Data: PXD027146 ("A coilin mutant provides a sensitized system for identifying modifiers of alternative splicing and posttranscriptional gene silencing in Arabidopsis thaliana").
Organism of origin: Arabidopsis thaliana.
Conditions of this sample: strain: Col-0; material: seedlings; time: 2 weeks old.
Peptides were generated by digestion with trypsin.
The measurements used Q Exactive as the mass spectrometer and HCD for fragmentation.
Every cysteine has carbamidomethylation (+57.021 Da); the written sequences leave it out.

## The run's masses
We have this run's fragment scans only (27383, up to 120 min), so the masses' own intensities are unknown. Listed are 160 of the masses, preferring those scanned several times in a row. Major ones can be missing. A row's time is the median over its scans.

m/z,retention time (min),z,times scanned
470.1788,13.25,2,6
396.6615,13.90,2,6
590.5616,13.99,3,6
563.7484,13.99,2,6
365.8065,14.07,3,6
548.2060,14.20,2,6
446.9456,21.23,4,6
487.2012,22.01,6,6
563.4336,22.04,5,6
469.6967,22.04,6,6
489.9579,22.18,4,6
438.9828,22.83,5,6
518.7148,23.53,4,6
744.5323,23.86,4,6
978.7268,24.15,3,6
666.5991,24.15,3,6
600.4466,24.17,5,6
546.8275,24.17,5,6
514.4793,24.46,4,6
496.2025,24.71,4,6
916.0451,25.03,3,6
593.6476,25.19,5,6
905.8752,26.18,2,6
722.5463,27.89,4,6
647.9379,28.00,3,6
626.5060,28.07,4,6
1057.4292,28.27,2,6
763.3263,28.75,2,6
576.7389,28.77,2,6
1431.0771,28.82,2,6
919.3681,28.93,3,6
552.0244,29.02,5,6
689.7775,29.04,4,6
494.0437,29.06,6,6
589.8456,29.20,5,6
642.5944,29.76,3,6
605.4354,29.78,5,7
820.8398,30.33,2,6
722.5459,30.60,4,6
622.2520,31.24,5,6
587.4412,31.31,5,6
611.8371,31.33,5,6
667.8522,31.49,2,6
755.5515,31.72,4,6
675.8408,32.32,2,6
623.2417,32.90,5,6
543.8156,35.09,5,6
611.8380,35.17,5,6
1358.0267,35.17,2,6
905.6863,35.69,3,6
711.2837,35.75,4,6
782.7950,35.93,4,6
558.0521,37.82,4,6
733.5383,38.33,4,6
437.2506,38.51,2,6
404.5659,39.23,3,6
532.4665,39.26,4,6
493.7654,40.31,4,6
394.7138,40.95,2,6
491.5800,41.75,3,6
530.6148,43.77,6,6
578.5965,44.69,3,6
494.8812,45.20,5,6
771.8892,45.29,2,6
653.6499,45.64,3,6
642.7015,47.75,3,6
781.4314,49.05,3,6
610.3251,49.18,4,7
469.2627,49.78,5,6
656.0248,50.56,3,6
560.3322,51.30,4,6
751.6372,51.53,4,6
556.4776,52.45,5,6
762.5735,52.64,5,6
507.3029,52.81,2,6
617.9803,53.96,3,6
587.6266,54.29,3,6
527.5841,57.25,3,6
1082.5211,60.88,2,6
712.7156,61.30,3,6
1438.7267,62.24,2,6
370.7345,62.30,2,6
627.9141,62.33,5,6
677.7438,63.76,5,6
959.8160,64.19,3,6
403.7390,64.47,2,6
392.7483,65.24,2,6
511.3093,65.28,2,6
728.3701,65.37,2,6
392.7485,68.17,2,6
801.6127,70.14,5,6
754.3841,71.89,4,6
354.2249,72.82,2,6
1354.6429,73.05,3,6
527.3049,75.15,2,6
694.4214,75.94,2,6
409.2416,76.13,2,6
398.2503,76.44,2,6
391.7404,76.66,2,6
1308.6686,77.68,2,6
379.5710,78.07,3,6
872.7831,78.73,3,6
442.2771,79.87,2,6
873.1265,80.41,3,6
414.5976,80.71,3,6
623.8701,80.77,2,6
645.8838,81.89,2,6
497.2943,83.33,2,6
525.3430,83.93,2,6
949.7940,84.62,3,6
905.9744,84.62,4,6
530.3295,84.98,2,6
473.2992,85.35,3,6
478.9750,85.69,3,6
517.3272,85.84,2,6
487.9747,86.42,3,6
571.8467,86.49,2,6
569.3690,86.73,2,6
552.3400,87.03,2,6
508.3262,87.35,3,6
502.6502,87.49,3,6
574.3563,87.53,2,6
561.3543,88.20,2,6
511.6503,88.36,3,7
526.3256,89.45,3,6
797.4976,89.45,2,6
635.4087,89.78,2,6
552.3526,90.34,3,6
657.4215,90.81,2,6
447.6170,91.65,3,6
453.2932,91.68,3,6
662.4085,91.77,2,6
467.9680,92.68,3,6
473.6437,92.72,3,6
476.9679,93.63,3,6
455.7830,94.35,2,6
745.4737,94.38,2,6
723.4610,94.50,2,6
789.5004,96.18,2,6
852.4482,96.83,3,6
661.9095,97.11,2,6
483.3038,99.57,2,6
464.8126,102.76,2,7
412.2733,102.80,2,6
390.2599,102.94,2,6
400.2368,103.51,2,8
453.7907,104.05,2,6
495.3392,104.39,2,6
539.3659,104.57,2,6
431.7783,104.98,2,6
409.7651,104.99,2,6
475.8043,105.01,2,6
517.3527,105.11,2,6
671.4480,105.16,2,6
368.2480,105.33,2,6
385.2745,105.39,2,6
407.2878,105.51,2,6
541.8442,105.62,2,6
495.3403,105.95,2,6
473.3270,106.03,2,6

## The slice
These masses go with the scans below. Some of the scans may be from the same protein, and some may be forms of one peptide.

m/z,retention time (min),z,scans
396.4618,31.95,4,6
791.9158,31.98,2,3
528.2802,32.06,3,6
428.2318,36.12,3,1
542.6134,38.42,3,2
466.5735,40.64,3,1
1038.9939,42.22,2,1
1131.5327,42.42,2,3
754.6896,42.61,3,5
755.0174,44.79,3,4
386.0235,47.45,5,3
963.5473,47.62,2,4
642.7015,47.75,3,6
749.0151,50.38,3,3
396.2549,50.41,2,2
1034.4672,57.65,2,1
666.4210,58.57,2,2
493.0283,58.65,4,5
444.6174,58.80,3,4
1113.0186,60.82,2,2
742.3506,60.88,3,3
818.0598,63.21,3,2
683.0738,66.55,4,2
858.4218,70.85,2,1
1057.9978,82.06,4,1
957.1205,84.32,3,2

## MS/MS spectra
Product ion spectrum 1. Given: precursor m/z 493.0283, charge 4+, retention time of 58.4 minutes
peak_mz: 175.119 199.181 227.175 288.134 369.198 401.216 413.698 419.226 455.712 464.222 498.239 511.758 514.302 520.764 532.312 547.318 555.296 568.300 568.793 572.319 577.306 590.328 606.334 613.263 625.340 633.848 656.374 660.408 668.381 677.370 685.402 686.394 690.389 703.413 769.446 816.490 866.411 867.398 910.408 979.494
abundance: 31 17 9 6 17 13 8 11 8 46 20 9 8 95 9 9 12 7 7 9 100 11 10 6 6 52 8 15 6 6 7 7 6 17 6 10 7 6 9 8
Marked peaks: 175.12 y1; 369.20 y3; 498.24 y4; 613.26 y5; 413.70 y7²⁺; 464.22 y8²⁺; 520.76 y9²⁺; 577.31 y10²⁺; 633.85 y11²⁺; 690.39 y12²⁺; 590.33 b5; 703.41 b6; 816.49 b7; 910.41 y8-NH3; 455.71 y8-NH3²⁺; 511.76 y9-H2O²⁺; 568.30 y10-H2O²⁺; 568.79 y10-NH3²⁺; 625.34 y11-NH3²⁺; 572.32 b5-H2O; 685.40 b6-H2O; 199.18 internal-II-CO; 227.18 internal-II; 419.23 internal-LGFT
Potential peptides:
1. (carb)-KLGFTIILLTGRDEGHR	0.70
Protein: hypothetical protein (AT9943_LOCUS17021, A0A7G2F1H0), if the peptide is right

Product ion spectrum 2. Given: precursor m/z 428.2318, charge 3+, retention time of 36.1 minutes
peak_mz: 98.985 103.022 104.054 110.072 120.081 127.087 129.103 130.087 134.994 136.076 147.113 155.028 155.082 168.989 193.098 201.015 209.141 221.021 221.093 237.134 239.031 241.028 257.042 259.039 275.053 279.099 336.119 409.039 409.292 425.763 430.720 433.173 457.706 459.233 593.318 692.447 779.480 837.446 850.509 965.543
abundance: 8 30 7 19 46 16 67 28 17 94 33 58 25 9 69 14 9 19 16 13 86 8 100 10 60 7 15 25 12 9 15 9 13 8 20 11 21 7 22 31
Marked peaks: 147.11 y1; 692.45 y5; 779.48 y6; 850.51 y7; 425.76 y7²⁺; 965.54 y8; 593.32 y10²⁺; 155.08 b2; 433.17 b4; 430.72 b8²⁺; 129.10 y1-H2O; 130.09 y1-NH3; 127.09 a2; 336.12 internal-GYD; 136.08 Y immonium
Potential peptides:
1. PGYDASLRLYK	0.99
Protein: hypothetical protein (AT9943_LOCUS17021, A0A7G2F1H0)

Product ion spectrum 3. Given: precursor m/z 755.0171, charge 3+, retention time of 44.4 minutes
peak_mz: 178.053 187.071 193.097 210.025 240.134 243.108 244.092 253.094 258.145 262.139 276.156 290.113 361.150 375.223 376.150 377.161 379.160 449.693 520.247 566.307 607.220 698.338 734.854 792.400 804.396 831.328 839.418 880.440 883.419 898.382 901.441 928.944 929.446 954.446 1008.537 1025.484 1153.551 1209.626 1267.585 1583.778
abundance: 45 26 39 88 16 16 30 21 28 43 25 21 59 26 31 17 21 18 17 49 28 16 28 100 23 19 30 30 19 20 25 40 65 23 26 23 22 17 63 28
Marked peaks: 276.16 y2; 375.22 y3; 880.44 y7; 1008.54 y8; 1583.78 y13; 792.40 y13²⁺; 928.94 y16²⁺; 187.07 b2; 244.09 b3; 258.15 y2-H2O; 376.15 internal-PYD; 929.45 y16²⁺ iso1
Potential peptides:
1. AN(deam)GYGSEPYDSIKYNEVVEK	0.90
Protein: hypothetical protein (AT9943_LOCUS17021, A0A7G2F1H0)

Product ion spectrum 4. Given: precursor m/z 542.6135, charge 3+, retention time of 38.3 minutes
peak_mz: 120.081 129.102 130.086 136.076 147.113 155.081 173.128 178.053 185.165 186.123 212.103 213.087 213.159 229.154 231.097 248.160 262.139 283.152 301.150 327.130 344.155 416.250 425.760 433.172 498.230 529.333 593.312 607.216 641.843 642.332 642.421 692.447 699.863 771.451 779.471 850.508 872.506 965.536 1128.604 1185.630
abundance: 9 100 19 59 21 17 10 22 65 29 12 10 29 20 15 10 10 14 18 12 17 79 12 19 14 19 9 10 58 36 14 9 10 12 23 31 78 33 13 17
Relative to scan 2, the neutral mass is about 343.15 Da heavier. Shared peaks include that scan's y1, y5, y6, y7, y7²⁺, y8 and y10²⁺. Shifted by that mass: scan 2's b2 to 498.23 (b5 here).
Marked peaks: 147.11 y1; 692.45 y5; 779.47 y6; 850.51 y7; 425.76 y7²⁺; 965.54 y8; 1128.60 y9; 1185.63 y10; 593.31 y10²⁺; 641.84 y11²⁺; 344.16 b3; 498.23 b5; 129.10 y1-H2O; 130.09 y1-NH3; 212.10 b2-NH3; 327.13 b3-NH3; 433.17 internal-DPGY; 136.08 Y immonium
Potential peptides:
1. (carb)-GKDPGYDASLRLYK	0.90
Protein: hypothetical protein (AT9943_LOCUS17021, A0A7G2F1H0)

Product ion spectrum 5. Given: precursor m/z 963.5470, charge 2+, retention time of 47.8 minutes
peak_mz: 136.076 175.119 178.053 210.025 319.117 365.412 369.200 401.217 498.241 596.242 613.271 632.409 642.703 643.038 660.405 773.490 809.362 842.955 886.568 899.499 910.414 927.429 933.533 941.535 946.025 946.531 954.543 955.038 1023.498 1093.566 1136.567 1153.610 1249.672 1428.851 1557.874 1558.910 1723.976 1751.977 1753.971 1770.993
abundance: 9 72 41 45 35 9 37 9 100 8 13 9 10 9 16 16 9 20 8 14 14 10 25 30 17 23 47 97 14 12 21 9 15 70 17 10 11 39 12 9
Marked peaks: 175.12 y1; 369.20 y3; 498.24 y4; 613.27 y5; 927.43 y8; 1153.61 y10; 842.96 y15²⁺; 899.50 y16²⁺; 660.41 b6; 773.49 b7; 886.57 b8; 1428.85 b13; 1557.87 b14; 1751.98 b16; 596.24 y5-NH3; 809.36 y7-NH3; 910.41 y8-NH3; 1023.50 y9-NH3; 1136.57 y10-NH3; 1249.67 y11-NH3; 632.41 a6; 1723.98 a16; 954.54 precursor-H2O²⁺; 955.04 precursor-NH3²⁺
Potential peptides:
1. KLGFTIILLTGRDEGHR	0.99
Protein: hypothetical protein (AT9943_LOCUS17021, A0A7G2F1H0)

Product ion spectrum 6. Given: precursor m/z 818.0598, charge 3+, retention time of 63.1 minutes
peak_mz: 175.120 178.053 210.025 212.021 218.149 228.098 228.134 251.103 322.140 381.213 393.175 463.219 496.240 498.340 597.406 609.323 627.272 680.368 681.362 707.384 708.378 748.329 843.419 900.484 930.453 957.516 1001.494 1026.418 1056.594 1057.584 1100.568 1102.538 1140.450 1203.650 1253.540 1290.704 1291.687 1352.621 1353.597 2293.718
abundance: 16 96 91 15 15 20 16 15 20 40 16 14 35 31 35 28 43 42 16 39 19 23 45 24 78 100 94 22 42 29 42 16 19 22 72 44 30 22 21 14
Marked peaks: 218.15 y2; 381.21 y3; 496.24 y4; 609.32 y5; 680.37 y6; 843.42 y7; 930.45 y8; 1001.49 y9; 1100.57 y10; 228.13 b2; 1253.54 b11; 627.27 b11²⁺; 1352.62 b12; 251.10 internal-SY; 322.14 internal-ASY; 393.18 internal-ASYA; 463.22 internal-YAID
Potential peptides:
1. INGGQFDKDYDVVASYAIDYAK	0.99
Protein: hypothetical protein (AT9943_LOCUS17021, A0A7G2F1H0)

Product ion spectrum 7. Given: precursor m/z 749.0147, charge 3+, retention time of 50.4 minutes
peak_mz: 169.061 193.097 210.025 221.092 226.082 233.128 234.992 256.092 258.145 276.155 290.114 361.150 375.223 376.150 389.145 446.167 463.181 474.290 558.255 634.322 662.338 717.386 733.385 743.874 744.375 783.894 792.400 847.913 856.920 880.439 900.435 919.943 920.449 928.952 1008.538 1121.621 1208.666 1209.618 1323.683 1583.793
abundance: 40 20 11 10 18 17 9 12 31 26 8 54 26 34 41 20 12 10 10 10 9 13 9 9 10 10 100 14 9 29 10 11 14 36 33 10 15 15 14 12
Compared with scan 3, the neutral mass is about 18.01 Da lighter. The peaks in common include scan 3's y2, y3, y7, y8, y13, y13²⁺ and y16²⁺. Moved by the same mass: that scan's b2 to 169.06, b3 to 226.08.
Marked peaks: 276.16 y2; 375.22 y3; 474.29 y4; 880.44 y7; 1008.54 y8; 1121.62 y9; 1323.68 y11; 662.34 y11²⁺; 743.87 y12²⁺; 1583.79 y13; 792.40 y13²⁺; 856.92 y14²⁺; 900.44 y15²⁺; 928.95 y16²⁺; 169.06 b2; 226.08 b3; 389.15 b4; 446.17 b5; 258.15 y2-H2O; 783.89 y13-NH3²⁺; 847.91 y14-H2O²⁺; 919.94 y16-H2O²⁺; 361.15 a4; 193.10 internal-GY-CO; 221.09 internal-GY; 376.15 internal-PYD; 463.18 internal-PYDS; 744.38 y12²⁺ iso1; 920.45 y16-H2O²⁺ iso1
Potential peptides:
1. AN(-nh3)GYGSEPYDSIKYNEVVEK	0.75
Protein: hypothetical protein (AT9943_LOCUS17021, A0A7G2F1H0), if the peptide is right

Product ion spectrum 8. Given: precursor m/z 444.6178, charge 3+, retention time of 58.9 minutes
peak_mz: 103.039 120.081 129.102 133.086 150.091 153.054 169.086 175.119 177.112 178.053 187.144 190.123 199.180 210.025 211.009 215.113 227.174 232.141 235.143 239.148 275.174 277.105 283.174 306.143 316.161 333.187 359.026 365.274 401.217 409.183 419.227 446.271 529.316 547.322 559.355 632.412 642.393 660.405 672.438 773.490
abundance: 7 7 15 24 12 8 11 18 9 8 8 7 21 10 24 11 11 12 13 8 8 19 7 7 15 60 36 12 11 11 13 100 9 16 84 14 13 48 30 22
Against scan 5, this peptide measures about 594.25 Da lighter. Recurring here: scan 5's b6, b7 and y1. Moved by the same mass: scan 5's y8 to 333.19 (y3 here), y10 to 559.36 (y5 here).
Marked peaks: 175.12 y1; 232.14 y2; 333.19 y3; 559.36 y5; 672.44 y6; 446.27 b4; 547.32 b5; 660.41 b6; 773.49 b7; 215.11 y2-NH3; 316.16 y3-NH3; 529.32 b5-H2O; 642.39 b6-H2O; 632.41 a6; 199.18 internal-II-CO; 227.17 internal-II; 306.14 internal-GFT; 419.23 internal-LGFT; 120.08 F immonium
Potential peptides:
1. KLGFTIILLTGR	0.99
Protein: hypothetical protein (AT9943_LOCUS17021, A0A7G2F1H0)

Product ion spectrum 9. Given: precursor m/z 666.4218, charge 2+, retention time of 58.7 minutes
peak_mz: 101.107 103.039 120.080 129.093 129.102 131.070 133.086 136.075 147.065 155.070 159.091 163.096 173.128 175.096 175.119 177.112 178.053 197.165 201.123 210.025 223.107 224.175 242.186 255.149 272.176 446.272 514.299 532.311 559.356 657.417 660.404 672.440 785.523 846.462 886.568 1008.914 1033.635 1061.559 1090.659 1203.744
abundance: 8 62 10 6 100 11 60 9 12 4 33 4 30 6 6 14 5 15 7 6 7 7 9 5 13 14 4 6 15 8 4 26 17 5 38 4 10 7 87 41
Same neutral mass as scan 8, in a different charge state and at about the same time. Recurring here: that scan's b4, b6, y1, y5 and y6.
Marked peaks: 175.12 y1; 559.36 y5; 672.44 y6; 785.52 y7; 1033.64 y9; 1090.66 y10; 1203.74 y11; 242.19 b2; 446.27 b4; 660.40 b6; 886.57 b8; 224.18 b2-H2O; 101.11 a1; 657.42 precursor-H2O²⁺; 120.08 F immonium
Potential peptides:
1. KLGFTIILLTGR	0.99
Protein: hypothetical protein (AT9943_LOCUS17021, A0A7G2F1H0)

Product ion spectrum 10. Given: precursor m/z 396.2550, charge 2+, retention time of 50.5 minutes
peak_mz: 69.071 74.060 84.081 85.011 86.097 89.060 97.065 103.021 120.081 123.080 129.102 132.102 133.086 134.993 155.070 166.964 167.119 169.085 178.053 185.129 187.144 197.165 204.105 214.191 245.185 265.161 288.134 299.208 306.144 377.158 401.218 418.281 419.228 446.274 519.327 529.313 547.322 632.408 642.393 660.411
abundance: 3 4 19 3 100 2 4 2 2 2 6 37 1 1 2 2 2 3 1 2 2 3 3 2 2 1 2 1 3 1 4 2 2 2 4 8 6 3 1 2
Relative to scan 9, the neutral mass is about 540.33 Da lighter. Recurring here: that scan's b4 and b6. Shifted by that mass: scan 9's y6 to 132.10 (y1 here), y7 to 245.19 (y2 here).
Marked peaks: 132.10 y1; 245.19 y2; 299.21 b3; 446.27 b4; 547.32 b5; 660.41 b6; 529.31 b5-H2O; 265.16 b5-H2O²⁺; 642.39 b6-H2O; 214.19 a2; 418.28 a4; 519.33 a5; 632.41 a6; 288.13 internal-GFT-H2O; 306.14 internal-GFT; 419.23 internal-LGFT; 74.06 T immonium; 84.08 K-NH3 immonium; 86.10 L/I immonium; 120.08 F immonium
Potential peptides:
1. KLGFTII	0.90
Protein: hypothetical protein (AT9943_LOCUS17021, A0A7G2F1H0)

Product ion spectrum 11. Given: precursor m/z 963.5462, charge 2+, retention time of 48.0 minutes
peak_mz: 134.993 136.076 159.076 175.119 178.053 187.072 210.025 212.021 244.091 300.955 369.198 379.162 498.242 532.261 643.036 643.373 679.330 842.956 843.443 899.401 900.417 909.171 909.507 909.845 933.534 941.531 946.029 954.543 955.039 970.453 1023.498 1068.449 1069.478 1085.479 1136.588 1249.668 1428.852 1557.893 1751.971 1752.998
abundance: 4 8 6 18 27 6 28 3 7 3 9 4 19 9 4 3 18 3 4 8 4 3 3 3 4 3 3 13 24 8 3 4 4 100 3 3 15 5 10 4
The same precursor as scan 5 and at about the same time. Recurring here: that scan's b13, b14, b16, y1, y3, y4 and y15²⁺.
Marked peaks: 175.12 y1; 369.20 y3; 498.24 y4; 842.96 y15²⁺; 1428.85 b13; 1557.89 b14; 1751.97 b16; 1023.50 y9-NH3; 1249.67 y11-NH3; 643.37 b6-NH3; 954.54 precursor-H2O²⁺; 955.04 precursor-NH3²⁺
Potential peptides:
1. KLGFTIILLTGRDEGHR	0.90
Protein: hypothetical protein (AT9943_LOCUS17021, A0A7G2F1H0)

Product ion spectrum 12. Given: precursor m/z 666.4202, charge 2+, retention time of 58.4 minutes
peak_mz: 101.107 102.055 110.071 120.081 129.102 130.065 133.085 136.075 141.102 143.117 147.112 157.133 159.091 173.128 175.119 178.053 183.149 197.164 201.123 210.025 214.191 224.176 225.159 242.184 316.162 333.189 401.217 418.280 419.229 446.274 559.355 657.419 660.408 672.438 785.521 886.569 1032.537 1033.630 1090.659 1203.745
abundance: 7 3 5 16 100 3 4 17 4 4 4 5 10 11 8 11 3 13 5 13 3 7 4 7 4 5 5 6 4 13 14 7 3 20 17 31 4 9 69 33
The same precursor as scan 9 and at about the same time. The peaks in common include that scan's b8, y1, y5, y6, y7, y9, y10 and y11.
Marked peaks: 175.12 y1; 333.19 y3; 559.36 y5; 672.44 y6; 785.52 y7; 1033.63 y9; 1090.66 y10; 1203.75 y11; 242.18 b2; 446.27 b4; 660.41 b6; 886.57 b8; 316.16 y3-NH3; 224.18 b2-H2O; 225.16 b2-NH3; 101.11 a1; 214.19 a2; 418.28 a4; 657.42 precursor-H2O²⁺; 419.23 internal-LGFT; 120.08 F immonium
Potential peptides:
1. KLGFTIILLTGR	0.90
Protein: hypothetical protein (AT9943_LOCUS17021, A0A7G2F1H0)

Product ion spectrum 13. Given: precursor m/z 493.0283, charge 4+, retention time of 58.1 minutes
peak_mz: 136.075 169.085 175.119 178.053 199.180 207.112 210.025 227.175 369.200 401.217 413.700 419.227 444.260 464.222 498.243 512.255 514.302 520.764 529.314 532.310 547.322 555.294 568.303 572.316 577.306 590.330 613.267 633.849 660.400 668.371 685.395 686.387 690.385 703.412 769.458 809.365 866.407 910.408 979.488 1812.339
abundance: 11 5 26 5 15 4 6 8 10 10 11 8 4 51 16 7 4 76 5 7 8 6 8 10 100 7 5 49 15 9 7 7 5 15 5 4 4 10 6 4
Compared with scan 5, the neutral mass is about 43.00 Da heavier. Shared peaks include scan 5's y1, y3, y4 and y5. Moved by the same mass: that scan's b6 to 703.41.
Marked peaks: 175.12 y1; 369.20 y3; 498.24 y4; 613.27 y5; 413.70 y7²⁺; 464.22 y8²⁺; 520.76 y9²⁺; 577.31 y10²⁺; 633.85 y11²⁺; 690.39 y12²⁺; 590.33 b5; 703.41 b6; 809.37 y7-NH3; 910.41 y8-NH3; 512.26 y9-NH3²⁺; 568.30 y10-H2O²⁺; 572.32 b5-H2O; 686.39 b6-NH3; 199.18 internal-II-CO; 227.18 internal-II; 419.23 internal-LGFT
Potential peptides:
1. (carb)-KLGFTIILLTGRDEGHR	0.75
Protein: hypothetical protein (AT9943_LOCUS17021, A0A7G2F1H0), if the peptide is right

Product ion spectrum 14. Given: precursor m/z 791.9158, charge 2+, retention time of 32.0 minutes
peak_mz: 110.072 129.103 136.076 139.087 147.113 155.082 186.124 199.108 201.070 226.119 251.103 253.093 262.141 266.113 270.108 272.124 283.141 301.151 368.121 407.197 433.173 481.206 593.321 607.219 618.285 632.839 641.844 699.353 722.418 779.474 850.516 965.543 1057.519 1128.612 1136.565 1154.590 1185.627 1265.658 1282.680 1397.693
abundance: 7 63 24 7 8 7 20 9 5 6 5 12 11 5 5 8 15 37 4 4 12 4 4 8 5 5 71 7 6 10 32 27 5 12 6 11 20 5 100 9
Compared with scan 4, the neutral mass is about 43.00 Da lighter. Recurring here: scan 4's y1, y6, y7, y8, y9, y10, y10²⁺ and y11²⁺. Moved by the same mass: scan 4's b3 to 301.15.
Marked peaks: 147.11 y1; 779.47 y6; 850.52 y7; 965.54 y8; 1128.61 y9; 1185.63 y10; 593.32 y10²⁺; 1282.68 y11; 641.84 y11²⁺; 699.35 y12²⁺; 186.12 b2; 301.15 b3; 618.29 b6; 129.10 y1-H2O; 1265.66 y11-NH3; 632.84 y11-H2O²⁺; 283.14 b3-H2O; 155.08 internal-PG; 270.11 internal-DPG; 433.17 internal-DPGY; 136.08 Y immonium
Potential peptides:
1. GKDPGYDASLRLYK	0.99
Protein: hypothetical protein (AT9943_LOCUS17021, A0A7G2F1H0)

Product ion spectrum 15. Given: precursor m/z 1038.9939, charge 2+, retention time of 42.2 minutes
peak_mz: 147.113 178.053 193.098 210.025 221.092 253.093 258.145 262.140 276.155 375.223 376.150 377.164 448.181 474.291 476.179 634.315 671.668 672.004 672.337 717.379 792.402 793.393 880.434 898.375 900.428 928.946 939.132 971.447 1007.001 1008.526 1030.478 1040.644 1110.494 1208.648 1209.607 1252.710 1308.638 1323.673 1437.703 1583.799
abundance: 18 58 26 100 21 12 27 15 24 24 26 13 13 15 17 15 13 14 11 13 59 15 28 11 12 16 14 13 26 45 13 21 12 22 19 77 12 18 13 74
Compared with scan 3, the neutral mass is about 186.06 Da lighter. The peaks in common include scan 3's y2, y3, y7, y8, y13, y13²⁺ and y16²⁺.
Marked peaks: 147.11 y1; 276.16 y2; 375.22 y3; 474.29 y4; 717.38 y6; 880.43 y7; 1008.53 y8; 1208.65 y10; 1323.67 y11; 1583.80 y13; 792.40 y13²⁺; 900.43 y15²⁺; 928.95 y16²⁺; 221.09 b2; 258.15 y2-H2O; 476.18 b5-H2O; 193.10 a2; 1030.48 precursor-NH3²⁺; 376.15 internal-PYD
Potential peptides:
1. GYGSEPYDSIKYNEVVEK	0.99
Protein: hypothetical protein (AT9943_LOCUS17021, A0A7G2F1H0)

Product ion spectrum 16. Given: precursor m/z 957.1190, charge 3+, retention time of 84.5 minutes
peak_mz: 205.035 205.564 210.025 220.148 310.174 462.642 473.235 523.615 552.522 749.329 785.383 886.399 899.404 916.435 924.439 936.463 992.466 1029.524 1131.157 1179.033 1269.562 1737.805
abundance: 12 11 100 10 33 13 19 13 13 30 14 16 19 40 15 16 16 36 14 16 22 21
Marked peaks: 310.17 y2; 473.24 y3; 916.44 y7; 1029.52 y8; 1737.81 y14; 992.47 y16²⁺; 886.40 b9; 749.33 b14²⁺; 899.40 y7-NH3
Potential peptides:
1. VGGDGKDAWVFDIDETLLSNIEYYK + a sodium ion in place of a proton (+21.982 Da) (site open)	0.40
Protein: hypothetical protein (AT9943_LOCUS17021, A0A7G2F1H0), if the peptide is right

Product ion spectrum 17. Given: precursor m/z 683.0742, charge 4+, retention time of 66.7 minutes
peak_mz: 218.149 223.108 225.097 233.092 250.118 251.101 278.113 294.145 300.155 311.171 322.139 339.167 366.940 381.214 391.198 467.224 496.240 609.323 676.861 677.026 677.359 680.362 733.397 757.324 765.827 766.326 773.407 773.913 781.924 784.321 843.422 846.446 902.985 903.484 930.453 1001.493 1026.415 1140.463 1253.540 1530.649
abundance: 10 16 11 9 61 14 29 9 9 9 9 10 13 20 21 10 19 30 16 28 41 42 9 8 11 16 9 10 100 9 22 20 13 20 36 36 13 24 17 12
Against scan 6, this peptide measures about 277.11 Da heavier. The peaks in common include scan 6's y2, y3, y4, y5, y6, y7, y8 and y9. Moved by the same mass, divided by the ion's charge: that scan's b11 to 1530.65 (b13 here), b11²⁺ to 765.83 (b13²⁺ here).
Marked peaks: 218.15 y2; 381.21 y3; 496.24 y4; 609.32 y5; 680.36 y6; 843.42 y7; 930.45 y8; 1001.49 y9; 278.11 b2; 391.20 b3; 1530.65 b13; 765.83 b13²⁺; 250.12 a2; 223.11 internal-SY-CO; 233.09 internal-SY-H2O; 251.10 internal-SY; 300.16 internal-AID; 322.14 internal-ASY; 766.33 b13²⁺ iso1
Potential peptides:
1. NYINGGQFDKDYDVVASYAIDYAK	0.90
Protein: hypothetical protein (AT9943_LOCUS17021, A0A7G2F1H0)

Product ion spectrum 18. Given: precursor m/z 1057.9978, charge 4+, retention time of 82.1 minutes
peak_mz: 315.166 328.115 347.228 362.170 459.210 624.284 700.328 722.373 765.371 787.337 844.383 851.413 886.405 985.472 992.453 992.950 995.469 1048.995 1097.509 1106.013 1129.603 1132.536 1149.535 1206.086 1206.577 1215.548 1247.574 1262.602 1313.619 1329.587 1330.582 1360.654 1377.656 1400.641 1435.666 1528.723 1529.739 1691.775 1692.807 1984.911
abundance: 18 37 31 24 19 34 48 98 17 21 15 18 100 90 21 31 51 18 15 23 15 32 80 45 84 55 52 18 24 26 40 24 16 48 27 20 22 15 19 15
Marked peaks: 347.23 y3; 722.37 y6; 851.41 y7; 995.47 y9; 1215.55 y11; 1329.59 y12; 1400.64 y13; 1528.72 y14; 1691.78 y15; 992.45 y17²⁺; 1049.00 y18²⁺; 1106.01 y19²⁺; 1149.54 y20²⁺; 1206.09 y21²⁺; 1262.60 y22²⁺; 1377.66 y24²⁺; 700.33 b8; 886.41 b9; 985.47 b10; 1132.54 b11; 1247.57 b12; 624.28 b12²⁺; 1360.65 b13; 1097.51 y19-NH3²⁺; 844.38 b16-H2O²⁺; 315.17 internal-KDA; 362.17 internal-VFD; 459.21 internal-IDET; 992.95 y17²⁺ iso1; 1330.58 y12 iso1; 1529.74 y14 iso1
Potential peptides:
1. VGGDGKDAWVFDIDETLLSNIEYYKANGYGSEPYDSIK	0.99
Protein: hypothetical protein (AT9943_LOCUS17021, A0A7G2F1H0)

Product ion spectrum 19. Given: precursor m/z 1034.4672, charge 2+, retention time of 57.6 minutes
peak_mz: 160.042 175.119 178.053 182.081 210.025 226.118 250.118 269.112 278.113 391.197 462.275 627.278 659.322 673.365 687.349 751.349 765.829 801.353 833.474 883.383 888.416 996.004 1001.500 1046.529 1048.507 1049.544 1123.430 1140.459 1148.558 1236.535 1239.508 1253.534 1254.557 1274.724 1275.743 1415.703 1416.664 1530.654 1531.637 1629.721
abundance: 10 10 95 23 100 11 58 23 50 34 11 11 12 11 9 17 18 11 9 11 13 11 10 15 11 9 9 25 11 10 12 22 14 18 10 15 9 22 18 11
Relative to scan 17, the neutral mass is about 661.35 Da lighter. The peaks in common include that scan's b2, b3, b13 and b13²⁺. Moved by the same mass: that scan's y7 to 182.08 (y1 here), y8 to 269.11 (y2 here).
Marked peaks: 182.08 y1; 269.11 y2; 278.11 b2; 391.20 b3; 1530.65 b13; 765.83 b13²⁺; 1629.72 b14; 250.12 a2
Potential peptides:
1. NYINGGQFDKDYDVVASY	0.90
Protein: hypothetical protein (AT9943_LOCUS17021, A0A7G2F1H0)

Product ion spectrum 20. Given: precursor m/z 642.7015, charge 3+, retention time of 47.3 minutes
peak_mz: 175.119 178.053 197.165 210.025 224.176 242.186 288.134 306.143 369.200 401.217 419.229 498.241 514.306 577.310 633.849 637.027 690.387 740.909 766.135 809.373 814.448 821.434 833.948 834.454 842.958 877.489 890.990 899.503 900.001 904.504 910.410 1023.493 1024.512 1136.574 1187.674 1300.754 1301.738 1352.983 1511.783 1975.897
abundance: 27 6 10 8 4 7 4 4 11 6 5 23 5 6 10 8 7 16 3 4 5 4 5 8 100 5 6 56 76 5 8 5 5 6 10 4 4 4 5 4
The same neutral mass as scan 5, in a different charge state and at about the same time. Shared peaks include that scan's y1, y3, y4, y15²⁺ and y16²⁺.
Marked peaks: 175.12 y1; 369.20 y3; 498.24 y4; 577.31 y10²⁺; 633.85 y11²⁺; 690.39 y12²⁺; 740.91 y13²⁺; 814.45 y14²⁺; 842.96 y15²⁺; 899.50 y16²⁺; 242.19 b2; 809.37 y7-NH3; 910.41 y8-NH3; 1023.49 y9-NH3; 1136.57 y10-NH3; 833.95 y15-H2O²⁺; 834.45 y15-NH3²⁺; 890.99 y16-NH3²⁺; 224.18 b2-H2O; 637.03 precursor-NH3³⁺; 288.13 internal-GFT-H2O; 306.14 internal-GFT; 419.23 internal-LGFT; 900.00 y16²⁺ iso1
Potential peptides:
1. KLGFTIILLTGRDEGHR	0.99
Protein: hypothetical protein (AT9943_LOCUS17021, A0A7G2F1H0)

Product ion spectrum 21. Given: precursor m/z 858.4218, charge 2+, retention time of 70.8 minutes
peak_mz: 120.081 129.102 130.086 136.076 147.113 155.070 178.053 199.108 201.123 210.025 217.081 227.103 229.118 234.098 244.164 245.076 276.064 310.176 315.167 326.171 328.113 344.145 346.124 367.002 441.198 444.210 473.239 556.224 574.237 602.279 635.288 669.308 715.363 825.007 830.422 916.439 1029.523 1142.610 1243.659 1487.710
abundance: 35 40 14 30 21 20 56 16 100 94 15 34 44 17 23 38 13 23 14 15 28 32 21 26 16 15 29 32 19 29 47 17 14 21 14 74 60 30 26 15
Marked peaks: 147.11 y1; 310.18 y2; 473.24 y3; 602.28 y4; 715.36 y5; 916.44 y7; 1029.52 y8; 1142.61 y9; 1243.66 y10; 1487.71 y12; 229.12 b2; 344.15 b3; 574.24 b5; 129.10 y1-H2O; 130.09 y1-NH3; 556.22 b5-H2O; 669.31 b6-H2O; 201.12 a2; 217.08 internal-DE-CO; 245.08 internal-DE; 315.17 internal-LSN; 328.11 internal-DET-H2O; 346.12 internal-DET; 444.21 internal-SNIE; 136.08 Y immonium
Potential peptides:
1. DIDETLLSNIEYYK	0.99
Protein: hypothetical protein (AT9943_LOCUS17021, A0A7G2F1H0)

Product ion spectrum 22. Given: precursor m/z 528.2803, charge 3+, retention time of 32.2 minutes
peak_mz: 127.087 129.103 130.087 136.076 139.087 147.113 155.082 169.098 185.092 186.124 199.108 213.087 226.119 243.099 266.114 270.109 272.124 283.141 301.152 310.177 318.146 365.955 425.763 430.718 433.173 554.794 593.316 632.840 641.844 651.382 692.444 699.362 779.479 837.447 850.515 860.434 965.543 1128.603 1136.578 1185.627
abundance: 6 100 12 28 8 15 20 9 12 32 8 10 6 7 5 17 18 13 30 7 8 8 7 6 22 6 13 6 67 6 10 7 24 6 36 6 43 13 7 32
Same neutral mass as scan 14, at another charge and at about the same time. The peaks in common include that scan's y6, y7, y8, y9, y10, y10²⁺, y11²⁺ and y12²⁺.
Marked peaks: 147.11 y1; 310.18 y2; 692.44 y5; 779.48 y6; 850.52 y7; 425.76 y7²⁺; 965.54 y8; 1128.60 y9; 1185.63 y10; 593.32 y10²⁺; 641.84 y11²⁺; 699.36 y12²⁺; 186.12 b2; 301.15 b3; 129.10 y1-H2O; 130.09 y1-NH3; 632.84 y11-H2O²⁺; 169.10 b2-NH3; 283.14 b3-H2O; 127.09 internal-PG-CO; 155.08 internal-PG; 185.09 internal-DP-CO; 213.09 internal-DP; 270.11 internal-DPG; 318.15 internal-PGY; 433.17 internal-DPGY; 136.08 Y immonium
Potential peptides:
1. GKDPGYDASLRLYK	0.99
Protein: hypothetical protein (AT9943_LOCUS17021, A0A7G2F1H0)

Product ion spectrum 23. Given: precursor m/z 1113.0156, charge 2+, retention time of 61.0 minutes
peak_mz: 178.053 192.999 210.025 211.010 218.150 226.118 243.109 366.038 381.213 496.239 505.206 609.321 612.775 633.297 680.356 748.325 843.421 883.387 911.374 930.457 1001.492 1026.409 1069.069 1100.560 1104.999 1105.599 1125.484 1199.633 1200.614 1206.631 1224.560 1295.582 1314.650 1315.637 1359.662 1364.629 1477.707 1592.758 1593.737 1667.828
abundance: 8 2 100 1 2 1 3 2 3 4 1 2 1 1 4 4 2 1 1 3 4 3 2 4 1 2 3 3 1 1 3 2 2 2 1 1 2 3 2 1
Against scan 6, this peptide measures about 227.14 Da lighter. Recurring here: that scan's y3, y4, y5, y6, y7, y8, y9 and y10. Shifted by that mass: scan 6's b11 to 1026.41 (b9 here), b12 to 1125.48 (b10 here).
Marked peaks: 218.15 y2; 381.21 y3; 496.24 y4; 609.32 y5; 680.36 y6; 843.42 y7; 930.46 y8; 1001.49 y9; 1100.56 y10; 1199.63 y11; 1314.65 y12; 1477.71 y13; 1592.76 y14; 243.11 b3; 505.21 b5; 633.30 b6; 748.33 b7; 911.37 b8; 1026.41 b9; 1125.48 b10; 1224.56 b11; 612.78 b11²⁺; 1295.58 b12; 1364.63 b13-H2O; 883.39 a8
Potential peptides:
1. GGQFDKDYDVVASYAIDYAK	0.99
Protein: hypothetical protein (AT9943_LOCUS17021, A0A7G2F1H0)

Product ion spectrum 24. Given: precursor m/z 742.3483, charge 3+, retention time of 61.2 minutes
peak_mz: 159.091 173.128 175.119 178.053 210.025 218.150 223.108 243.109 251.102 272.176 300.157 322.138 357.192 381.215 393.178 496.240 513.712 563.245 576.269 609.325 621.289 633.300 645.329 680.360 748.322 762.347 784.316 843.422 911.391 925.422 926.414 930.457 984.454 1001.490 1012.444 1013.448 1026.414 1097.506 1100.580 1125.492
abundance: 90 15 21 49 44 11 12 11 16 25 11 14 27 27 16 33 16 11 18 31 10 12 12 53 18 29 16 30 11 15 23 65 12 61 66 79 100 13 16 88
The same neutral mass as scan 23, at another charge and at about the same time. Recurring here: that scan's y2, y3, y4, y5, y6, y7, y8 and y9.
Marked peaks: 218.15 y2; 381.22 y3; 496.24 y4; 609.33 y5; 680.36 y6; 843.42 y7; 930.46 y8; 1001.49 y9; 243.11 b3; 633.30 b6; 748.32 b7; 911.39 b8; 1026.41 b9; 513.71 b9²⁺; 1125.49 b10; 563.25 b10²⁺; 984.45 y9-NH3; 223.11 internal-SY-CO; 251.10 internal-SY; 300.16 internal-AID; 322.14 internal-ASY; 393.18 internal-ASYA
Potential peptides:
1. GGQFDKDYDVVASYAIDYAK	0.99
Protein: hypothetical protein (AT9943_LOCUS17021, A0A7G2F1H0)

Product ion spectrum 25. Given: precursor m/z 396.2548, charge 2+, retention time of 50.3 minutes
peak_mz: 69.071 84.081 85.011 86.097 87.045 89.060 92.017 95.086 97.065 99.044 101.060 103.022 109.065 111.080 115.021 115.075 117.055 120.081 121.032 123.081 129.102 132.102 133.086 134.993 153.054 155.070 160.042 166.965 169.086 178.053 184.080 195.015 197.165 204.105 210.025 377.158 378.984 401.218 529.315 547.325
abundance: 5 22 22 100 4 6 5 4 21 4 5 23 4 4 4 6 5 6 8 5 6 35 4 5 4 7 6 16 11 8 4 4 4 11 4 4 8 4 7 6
Marked peaks: 132.10 y1; 547.33 b5; 529.32 b5-H2O; 84.08 K-NH3 immonium; 86.10 L/I immonium; 120.08 F immonium
Potential peptides:
1. KLGFTII	0.25
Protein: hypothetical protein (AT9943_LOCUS17021, A0A7G2F1H0), if the peptide is right

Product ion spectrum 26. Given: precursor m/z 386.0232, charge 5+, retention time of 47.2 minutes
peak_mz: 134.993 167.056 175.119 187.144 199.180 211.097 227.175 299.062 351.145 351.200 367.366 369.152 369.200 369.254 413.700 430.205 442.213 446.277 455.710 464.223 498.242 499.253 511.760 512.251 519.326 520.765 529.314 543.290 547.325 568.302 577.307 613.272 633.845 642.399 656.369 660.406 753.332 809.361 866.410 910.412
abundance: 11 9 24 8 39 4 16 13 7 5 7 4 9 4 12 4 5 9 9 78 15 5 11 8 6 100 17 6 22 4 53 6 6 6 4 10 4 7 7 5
Same neutral mass as scan 5, at another charge. Shared peaks include scan 5's b6, y1, y3, y4 and y5.
Marked peaks: 175.12 y1; 369.20 y3; 498.24 y4; 613.27 y5; 413.70 y7²⁺; 464.22 y8²⁺; 520.77 y9²⁺; 577.31 y10²⁺; 633.85 y11²⁺; 446.28 b4; 547.33 b5; 660.41 b6; 809.36 y7-NH3; 910.41 y8-NH3; 455.71 y8-NH3²⁺; 511.76 y9-H2O²⁺; 512.25 y9-NH3²⁺; 568.30 y10-H2O²⁺; 529.31 b5-H2O; 642.40 b6-H2O; 519.33 a5; 199.18 internal-II-CO; 227.18 internal-II; 430.21 internal-TGRD
Potential peptides:
1. KLGFTIILLTGRDEGHR	0.99
Protein: hypothetical protein (AT9943_LOCUS17021, A0A7G2F1H0)

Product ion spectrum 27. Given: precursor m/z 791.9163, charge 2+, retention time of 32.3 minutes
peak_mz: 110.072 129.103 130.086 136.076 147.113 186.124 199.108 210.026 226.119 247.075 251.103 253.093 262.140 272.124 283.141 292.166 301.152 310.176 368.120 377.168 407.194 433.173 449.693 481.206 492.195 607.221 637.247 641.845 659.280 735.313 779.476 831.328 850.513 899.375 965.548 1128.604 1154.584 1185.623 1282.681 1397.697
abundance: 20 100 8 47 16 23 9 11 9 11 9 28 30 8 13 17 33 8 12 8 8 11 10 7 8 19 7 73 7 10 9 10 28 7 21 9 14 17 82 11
The same precursor as scan 14 and at about the same time. Shared peaks include that scan's y1, y6, y7, y8, y9, y10, y11 and y11²⁺.
Marked peaks: 147.11 y1; 310.18 y2; 779.48 y6; 850.51 y7; 965.55 y8; 1128.60 y9; 1185.62 y10; 1282.68 y11; 641.85 y11²⁺; 1397.70 y12; 186.12 b2; 301.15 b3; 129.10 y1-H2O; 130.09 y1-NH3; 292.17 y2-H2O; 283.14 b3-H2O; 433.17 internal-DPGY; 136.08 Y immonium
Potential peptides:
1. GKDPGYDASLRLYK	0.99
Protein: hypothetical protein (AT9943_LOCUS17021, A0A7G2F1H0)

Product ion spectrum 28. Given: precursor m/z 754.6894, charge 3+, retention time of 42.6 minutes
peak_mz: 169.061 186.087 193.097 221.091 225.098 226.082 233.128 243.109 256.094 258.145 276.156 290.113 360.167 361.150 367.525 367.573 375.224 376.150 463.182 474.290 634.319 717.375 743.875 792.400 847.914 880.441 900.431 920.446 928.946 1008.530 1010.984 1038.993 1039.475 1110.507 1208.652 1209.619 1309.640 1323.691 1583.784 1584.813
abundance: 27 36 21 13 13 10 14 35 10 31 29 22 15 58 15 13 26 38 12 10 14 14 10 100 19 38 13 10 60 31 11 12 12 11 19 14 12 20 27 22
Compared with scan 3, the neutral mass is about 0.98 Da lighter. Recurring here: that scan's y2, y3, y7, y8, y13, y13²⁺ and y16²⁺. Shifted by that mass: scan 3's b2 to 186.09, b3 to 243.11.
Marked peaks: 276.16 y2; 375.22 y3; 474.29 y4; 717.38 y6; 880.44 y7; 1008.53 y8; 1208.65 y10; 1323.69 y11; 743.88 y12²⁺; 1583.78 y13; 792.40 y13²⁺; 900.43 y15²⁺; 928.95 y16²⁺; 1038.99 y18²⁺; 186.09 b2; 243.11 b3; 258.15 y2-H2O; 847.91 y14-H2O²⁺; 920.45 y16-NH3²⁺; 169.06 b2-NH3; 225.10 b3-H2O; 226.08 b3-NH3; 193.10 internal-GY-CO; 221.09 internal-GY; 376.15 internal-PYD; 463.18 internal-PYDS
Potential peptides:
1. ANGYGSEPYDSIKYNEVVEK	0.99
Protein: hypothetical protein (AT9943_LOCUS17021, A0A7G2F1H0)

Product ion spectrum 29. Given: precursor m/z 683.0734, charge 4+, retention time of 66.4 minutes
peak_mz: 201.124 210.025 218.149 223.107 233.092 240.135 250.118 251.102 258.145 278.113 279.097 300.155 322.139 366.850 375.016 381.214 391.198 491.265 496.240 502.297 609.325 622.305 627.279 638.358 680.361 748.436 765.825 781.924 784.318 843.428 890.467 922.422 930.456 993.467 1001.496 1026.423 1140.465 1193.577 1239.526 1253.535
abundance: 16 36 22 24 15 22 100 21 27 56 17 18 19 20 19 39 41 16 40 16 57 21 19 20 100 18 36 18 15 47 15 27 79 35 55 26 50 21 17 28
The same precursor as scan 17 and at about the same time. Shared peaks include that scan's y2, y3, y4, y5, y6, y7, y8 and y9.
Marked peaks: 218.15 y2; 381.21 y3; 496.24 y4; 609.33 y5; 680.36 y6; 843.43 y7; 930.46 y8; 1001.50 y9; 278.11 b2; 391.20 b3; 765.83 b13²⁺; 201.12 y2-NH3; 250.12 a2; 223.11 internal-SY-CO; 233.09 internal-SY-H2O; 240.14 internal-VAS-H2O; 251.10 internal-SY; 258.15 internal-VAS; 279.10 internal-DY; 300.16 internal-AID; 322.14 internal-ASY
Potential peptides:
1. NYINGGQFDKDYDVVASYAIDYAK	0.90
Protein: hypothetical protein (AT9943_LOCUS17021, A0A7G2F1H0)

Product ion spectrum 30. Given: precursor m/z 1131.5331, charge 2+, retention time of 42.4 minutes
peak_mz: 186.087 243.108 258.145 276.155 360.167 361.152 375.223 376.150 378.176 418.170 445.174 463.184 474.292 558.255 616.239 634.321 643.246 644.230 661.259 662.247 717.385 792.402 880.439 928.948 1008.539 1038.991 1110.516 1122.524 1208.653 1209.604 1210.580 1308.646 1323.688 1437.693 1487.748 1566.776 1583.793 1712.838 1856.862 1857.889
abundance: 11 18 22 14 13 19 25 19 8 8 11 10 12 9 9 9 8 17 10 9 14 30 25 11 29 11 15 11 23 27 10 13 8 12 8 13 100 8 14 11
The same neutral mass as scan 28, at another charge and at about the same time. The peaks in common include scan 28's y7, y8, y10, y11, y13, y13²⁺, y16²⁺ and y18²⁺.
Marked peaks: 276.16 y2; 375.22 y3; 474.29 y4; 880.44 y7; 1008.54 y8; 1208.65 y10; 1323.69 y11; 1583.79 y13; 792.40 y13²⁺; 1712.84 y14; 928.95 y16²⁺; 1038.99 y18²⁺; 186.09 b2; 243.11 b3; 258.15 y2-H2O; 1566.78 y13-NH3; 661.26 b7-H2O; 662.25 b7-NH3; 1122.52 precursor-H2O²⁺; 376.15 internal-PYD; 463.18 internal-PYDS
Potential peptides:
1. ANGYGSEPYDSIKYNEVVEK	0.99
Protein: hypothetical protein (AT9943_LOCUS17021, A0A7G2F1H0)

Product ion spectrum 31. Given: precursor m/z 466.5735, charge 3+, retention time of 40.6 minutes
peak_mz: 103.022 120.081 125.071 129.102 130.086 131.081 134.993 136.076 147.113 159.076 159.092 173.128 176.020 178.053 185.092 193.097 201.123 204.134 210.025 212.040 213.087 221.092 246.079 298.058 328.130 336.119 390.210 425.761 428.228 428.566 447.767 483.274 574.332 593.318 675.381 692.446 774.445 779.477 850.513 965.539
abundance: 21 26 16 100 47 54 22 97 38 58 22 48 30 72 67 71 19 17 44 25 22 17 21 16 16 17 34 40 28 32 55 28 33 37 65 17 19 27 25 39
Compared with scan 2, the neutral mass is about 115.03 Da heavier. Shared peaks include that scan's y1, y5, y6, y7, y7²⁺, y8 and y10²⁺.
Marked peaks: 147.11 y1; 692.45 y5; 779.48 y6; 850.51 y7; 425.76 y7²⁺; 965.54 y8; 483.27 y8²⁺; 593.32 y10²⁺; 428.23 y11³⁺; 213.09 b2; 129.10 y1-H2O; 130.09 y1-NH3; 185.09 a2; 336.12 internal-GYD; 136.08 Y immonium; 428.57 y11³⁺ iso1
Potential peptides:
1. DPGYDASLRLYK	0.99
Protein: hypothetical protein (AT9943_LOCUS17021, A0A7G2F1H0)

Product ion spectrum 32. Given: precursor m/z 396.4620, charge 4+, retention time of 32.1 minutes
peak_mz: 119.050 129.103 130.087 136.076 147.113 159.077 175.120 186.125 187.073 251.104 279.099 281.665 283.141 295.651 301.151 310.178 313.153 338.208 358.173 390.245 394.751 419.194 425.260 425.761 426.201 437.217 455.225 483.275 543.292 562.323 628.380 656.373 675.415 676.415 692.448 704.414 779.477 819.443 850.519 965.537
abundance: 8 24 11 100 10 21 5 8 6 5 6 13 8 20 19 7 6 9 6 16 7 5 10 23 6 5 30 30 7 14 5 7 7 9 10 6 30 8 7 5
The same neutral mass as scan 22, in a different charge state and at about the same time. The peaks in common include scan 22's b3, y1, y2, y5, y6, y7, y7²⁺ and y8.
Marked peaks: 147.11 y1; 310.18 y2; 692.45 y5; 779.48 y6; 390.25 y6²⁺; 850.52 y7; 425.76 y7²⁺; 965.54 y8; 483.28 y8²⁺; 186.13 b2; 301.15 b3; 455.23 b5; 129.10 y1-H2O; 130.09 y1-NH3; 675.42 y5-NH3; 338.21 y5-NH3²⁺; 283.14 b3-H2O; 437.22 b5-H2O; 159.08 internal-AS; 187.07 internal-DA; 251.10 internal-YD-CO; 279.10 internal-YD; 136.08 Y immonium
Potential peptides:
1. GKDPGYDASLRLYK	0.99
Protein: hypothetical protein (AT9943_LOCUS17021, A0A7G2F1H0)

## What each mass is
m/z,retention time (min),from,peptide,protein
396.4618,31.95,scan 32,GKDPGYDASLRLYK,hypothetical protein (A0A7G2F1H0)
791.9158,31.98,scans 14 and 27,GKDPGYDASLRLYK,hypothetical protein (A0A7G2F1H0)
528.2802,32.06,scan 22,GKDPGYDASLRLYK,hypothetical protein (A0A7G2F1H0)
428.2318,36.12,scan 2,PGYDASLRLYK,hypothetical protein (A0A7G2F1H0)
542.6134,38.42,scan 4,(carb)-GKDPGYDASLRLYK,hypothetical protein (A0A7G2F1H0)
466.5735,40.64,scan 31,DPGYDASLRLYK,hypothetical protein (A0A7G2F1H0)
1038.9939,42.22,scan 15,GYGSEPYDSIKYNEVVEK,hypothetical protein (A0A7G2F1H0)
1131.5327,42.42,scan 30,ANGYGSEPYDSIKYNEVVEK,hypothetical protein (A0A7G2F1H0)
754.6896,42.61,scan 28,ANGYGSEPYDSIKYNEVVEK,hypothetical protein (A0A7G2F1H0)
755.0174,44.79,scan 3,AN(deam)GYGSEPYDSIKYNEVVEK,hypothetical protein (A0A7G2F1H0)
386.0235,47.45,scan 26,KLGFTIILLTGRDEGHR,hypothetical protein (A0A7G2F1H0)
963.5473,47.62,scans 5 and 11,KLGFTIILLTGRDEGHR,hypothetical protein (A0A7G2F1H0)
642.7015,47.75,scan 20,KLGFTIILLTGRDEGHR,hypothetical protein (A0A7G2F1H0)
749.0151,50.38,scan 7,AN(-nh3)GYGSEPYDSIKYNEVVEK (uncertain),"hypothetical protein (A0A7G2F1H0), if the peptide is right"
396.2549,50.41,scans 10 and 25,KLGFTII,hypothetical protein (A0A7G2F1H0)
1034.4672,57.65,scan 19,NYINGGQFDKDYDVVASY,hypothetical protein (A0A7G2F1H0)
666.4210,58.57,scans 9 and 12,KLGFTIILLTGR,hypothetical protein (A0A7G2F1H0)
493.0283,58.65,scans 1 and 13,(carb)-KLGFTIILLTGRDEGHR (uncertain),"hypothetical protein (A0A7G2F1H0), if the peptide is right"
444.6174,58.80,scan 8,KLGFTIILLTGR,hypothetical protein (A0A7G2F1H0)
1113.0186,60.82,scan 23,GGQFDKDYDVVASYAIDYAK,hypothetical protein (A0A7G2F1H0)
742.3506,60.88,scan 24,GGQFDKDYDVVASYAIDYAK,hypothetical protein (A0A7G2F1H0)
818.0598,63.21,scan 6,INGGQFDKDYDVVASYAIDYAK,hypothetical protein (A0A7G2F1H0)
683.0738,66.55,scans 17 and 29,NYINGGQFDKDYDVVASYAIDYAK,hypothetical protein (A0A7G2F1H0)
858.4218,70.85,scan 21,DIDETLLSNIEYYK,hypothetical protein (A0A7G2F1H0)
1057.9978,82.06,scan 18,VGGDGKDAWVFDIDETLLSNIEYYKANGYGSEPYDSIK,hypothetical protein (A0A7G2F1H0)
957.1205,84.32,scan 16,"VGGDGKDAWVFDIDETLLSNIEYYK and a sodium ion in place of a proton (+21.982 Da), position not fixed by the fragments (only a guess)","hypothetical protein (A0A7G2F1H0), if the peptide is right"

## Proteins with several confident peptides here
- Scans 2, 3, 4, 5, 6, 8, 9, 10, 11, 12, 14, 15, 17, 18, 19, 20, 21, 22, 23, 24, 26, 27, 28, 29, 30, 31 and 32: 14 peptides of hypothetical protein (AT9943_LOCUS17021, A0A7G2F1H0). These scans cover residues 72-95, 99-157 and 161-177 of its 501 residues. Scans 1, 7, 13, 16 and 25 may belong here too.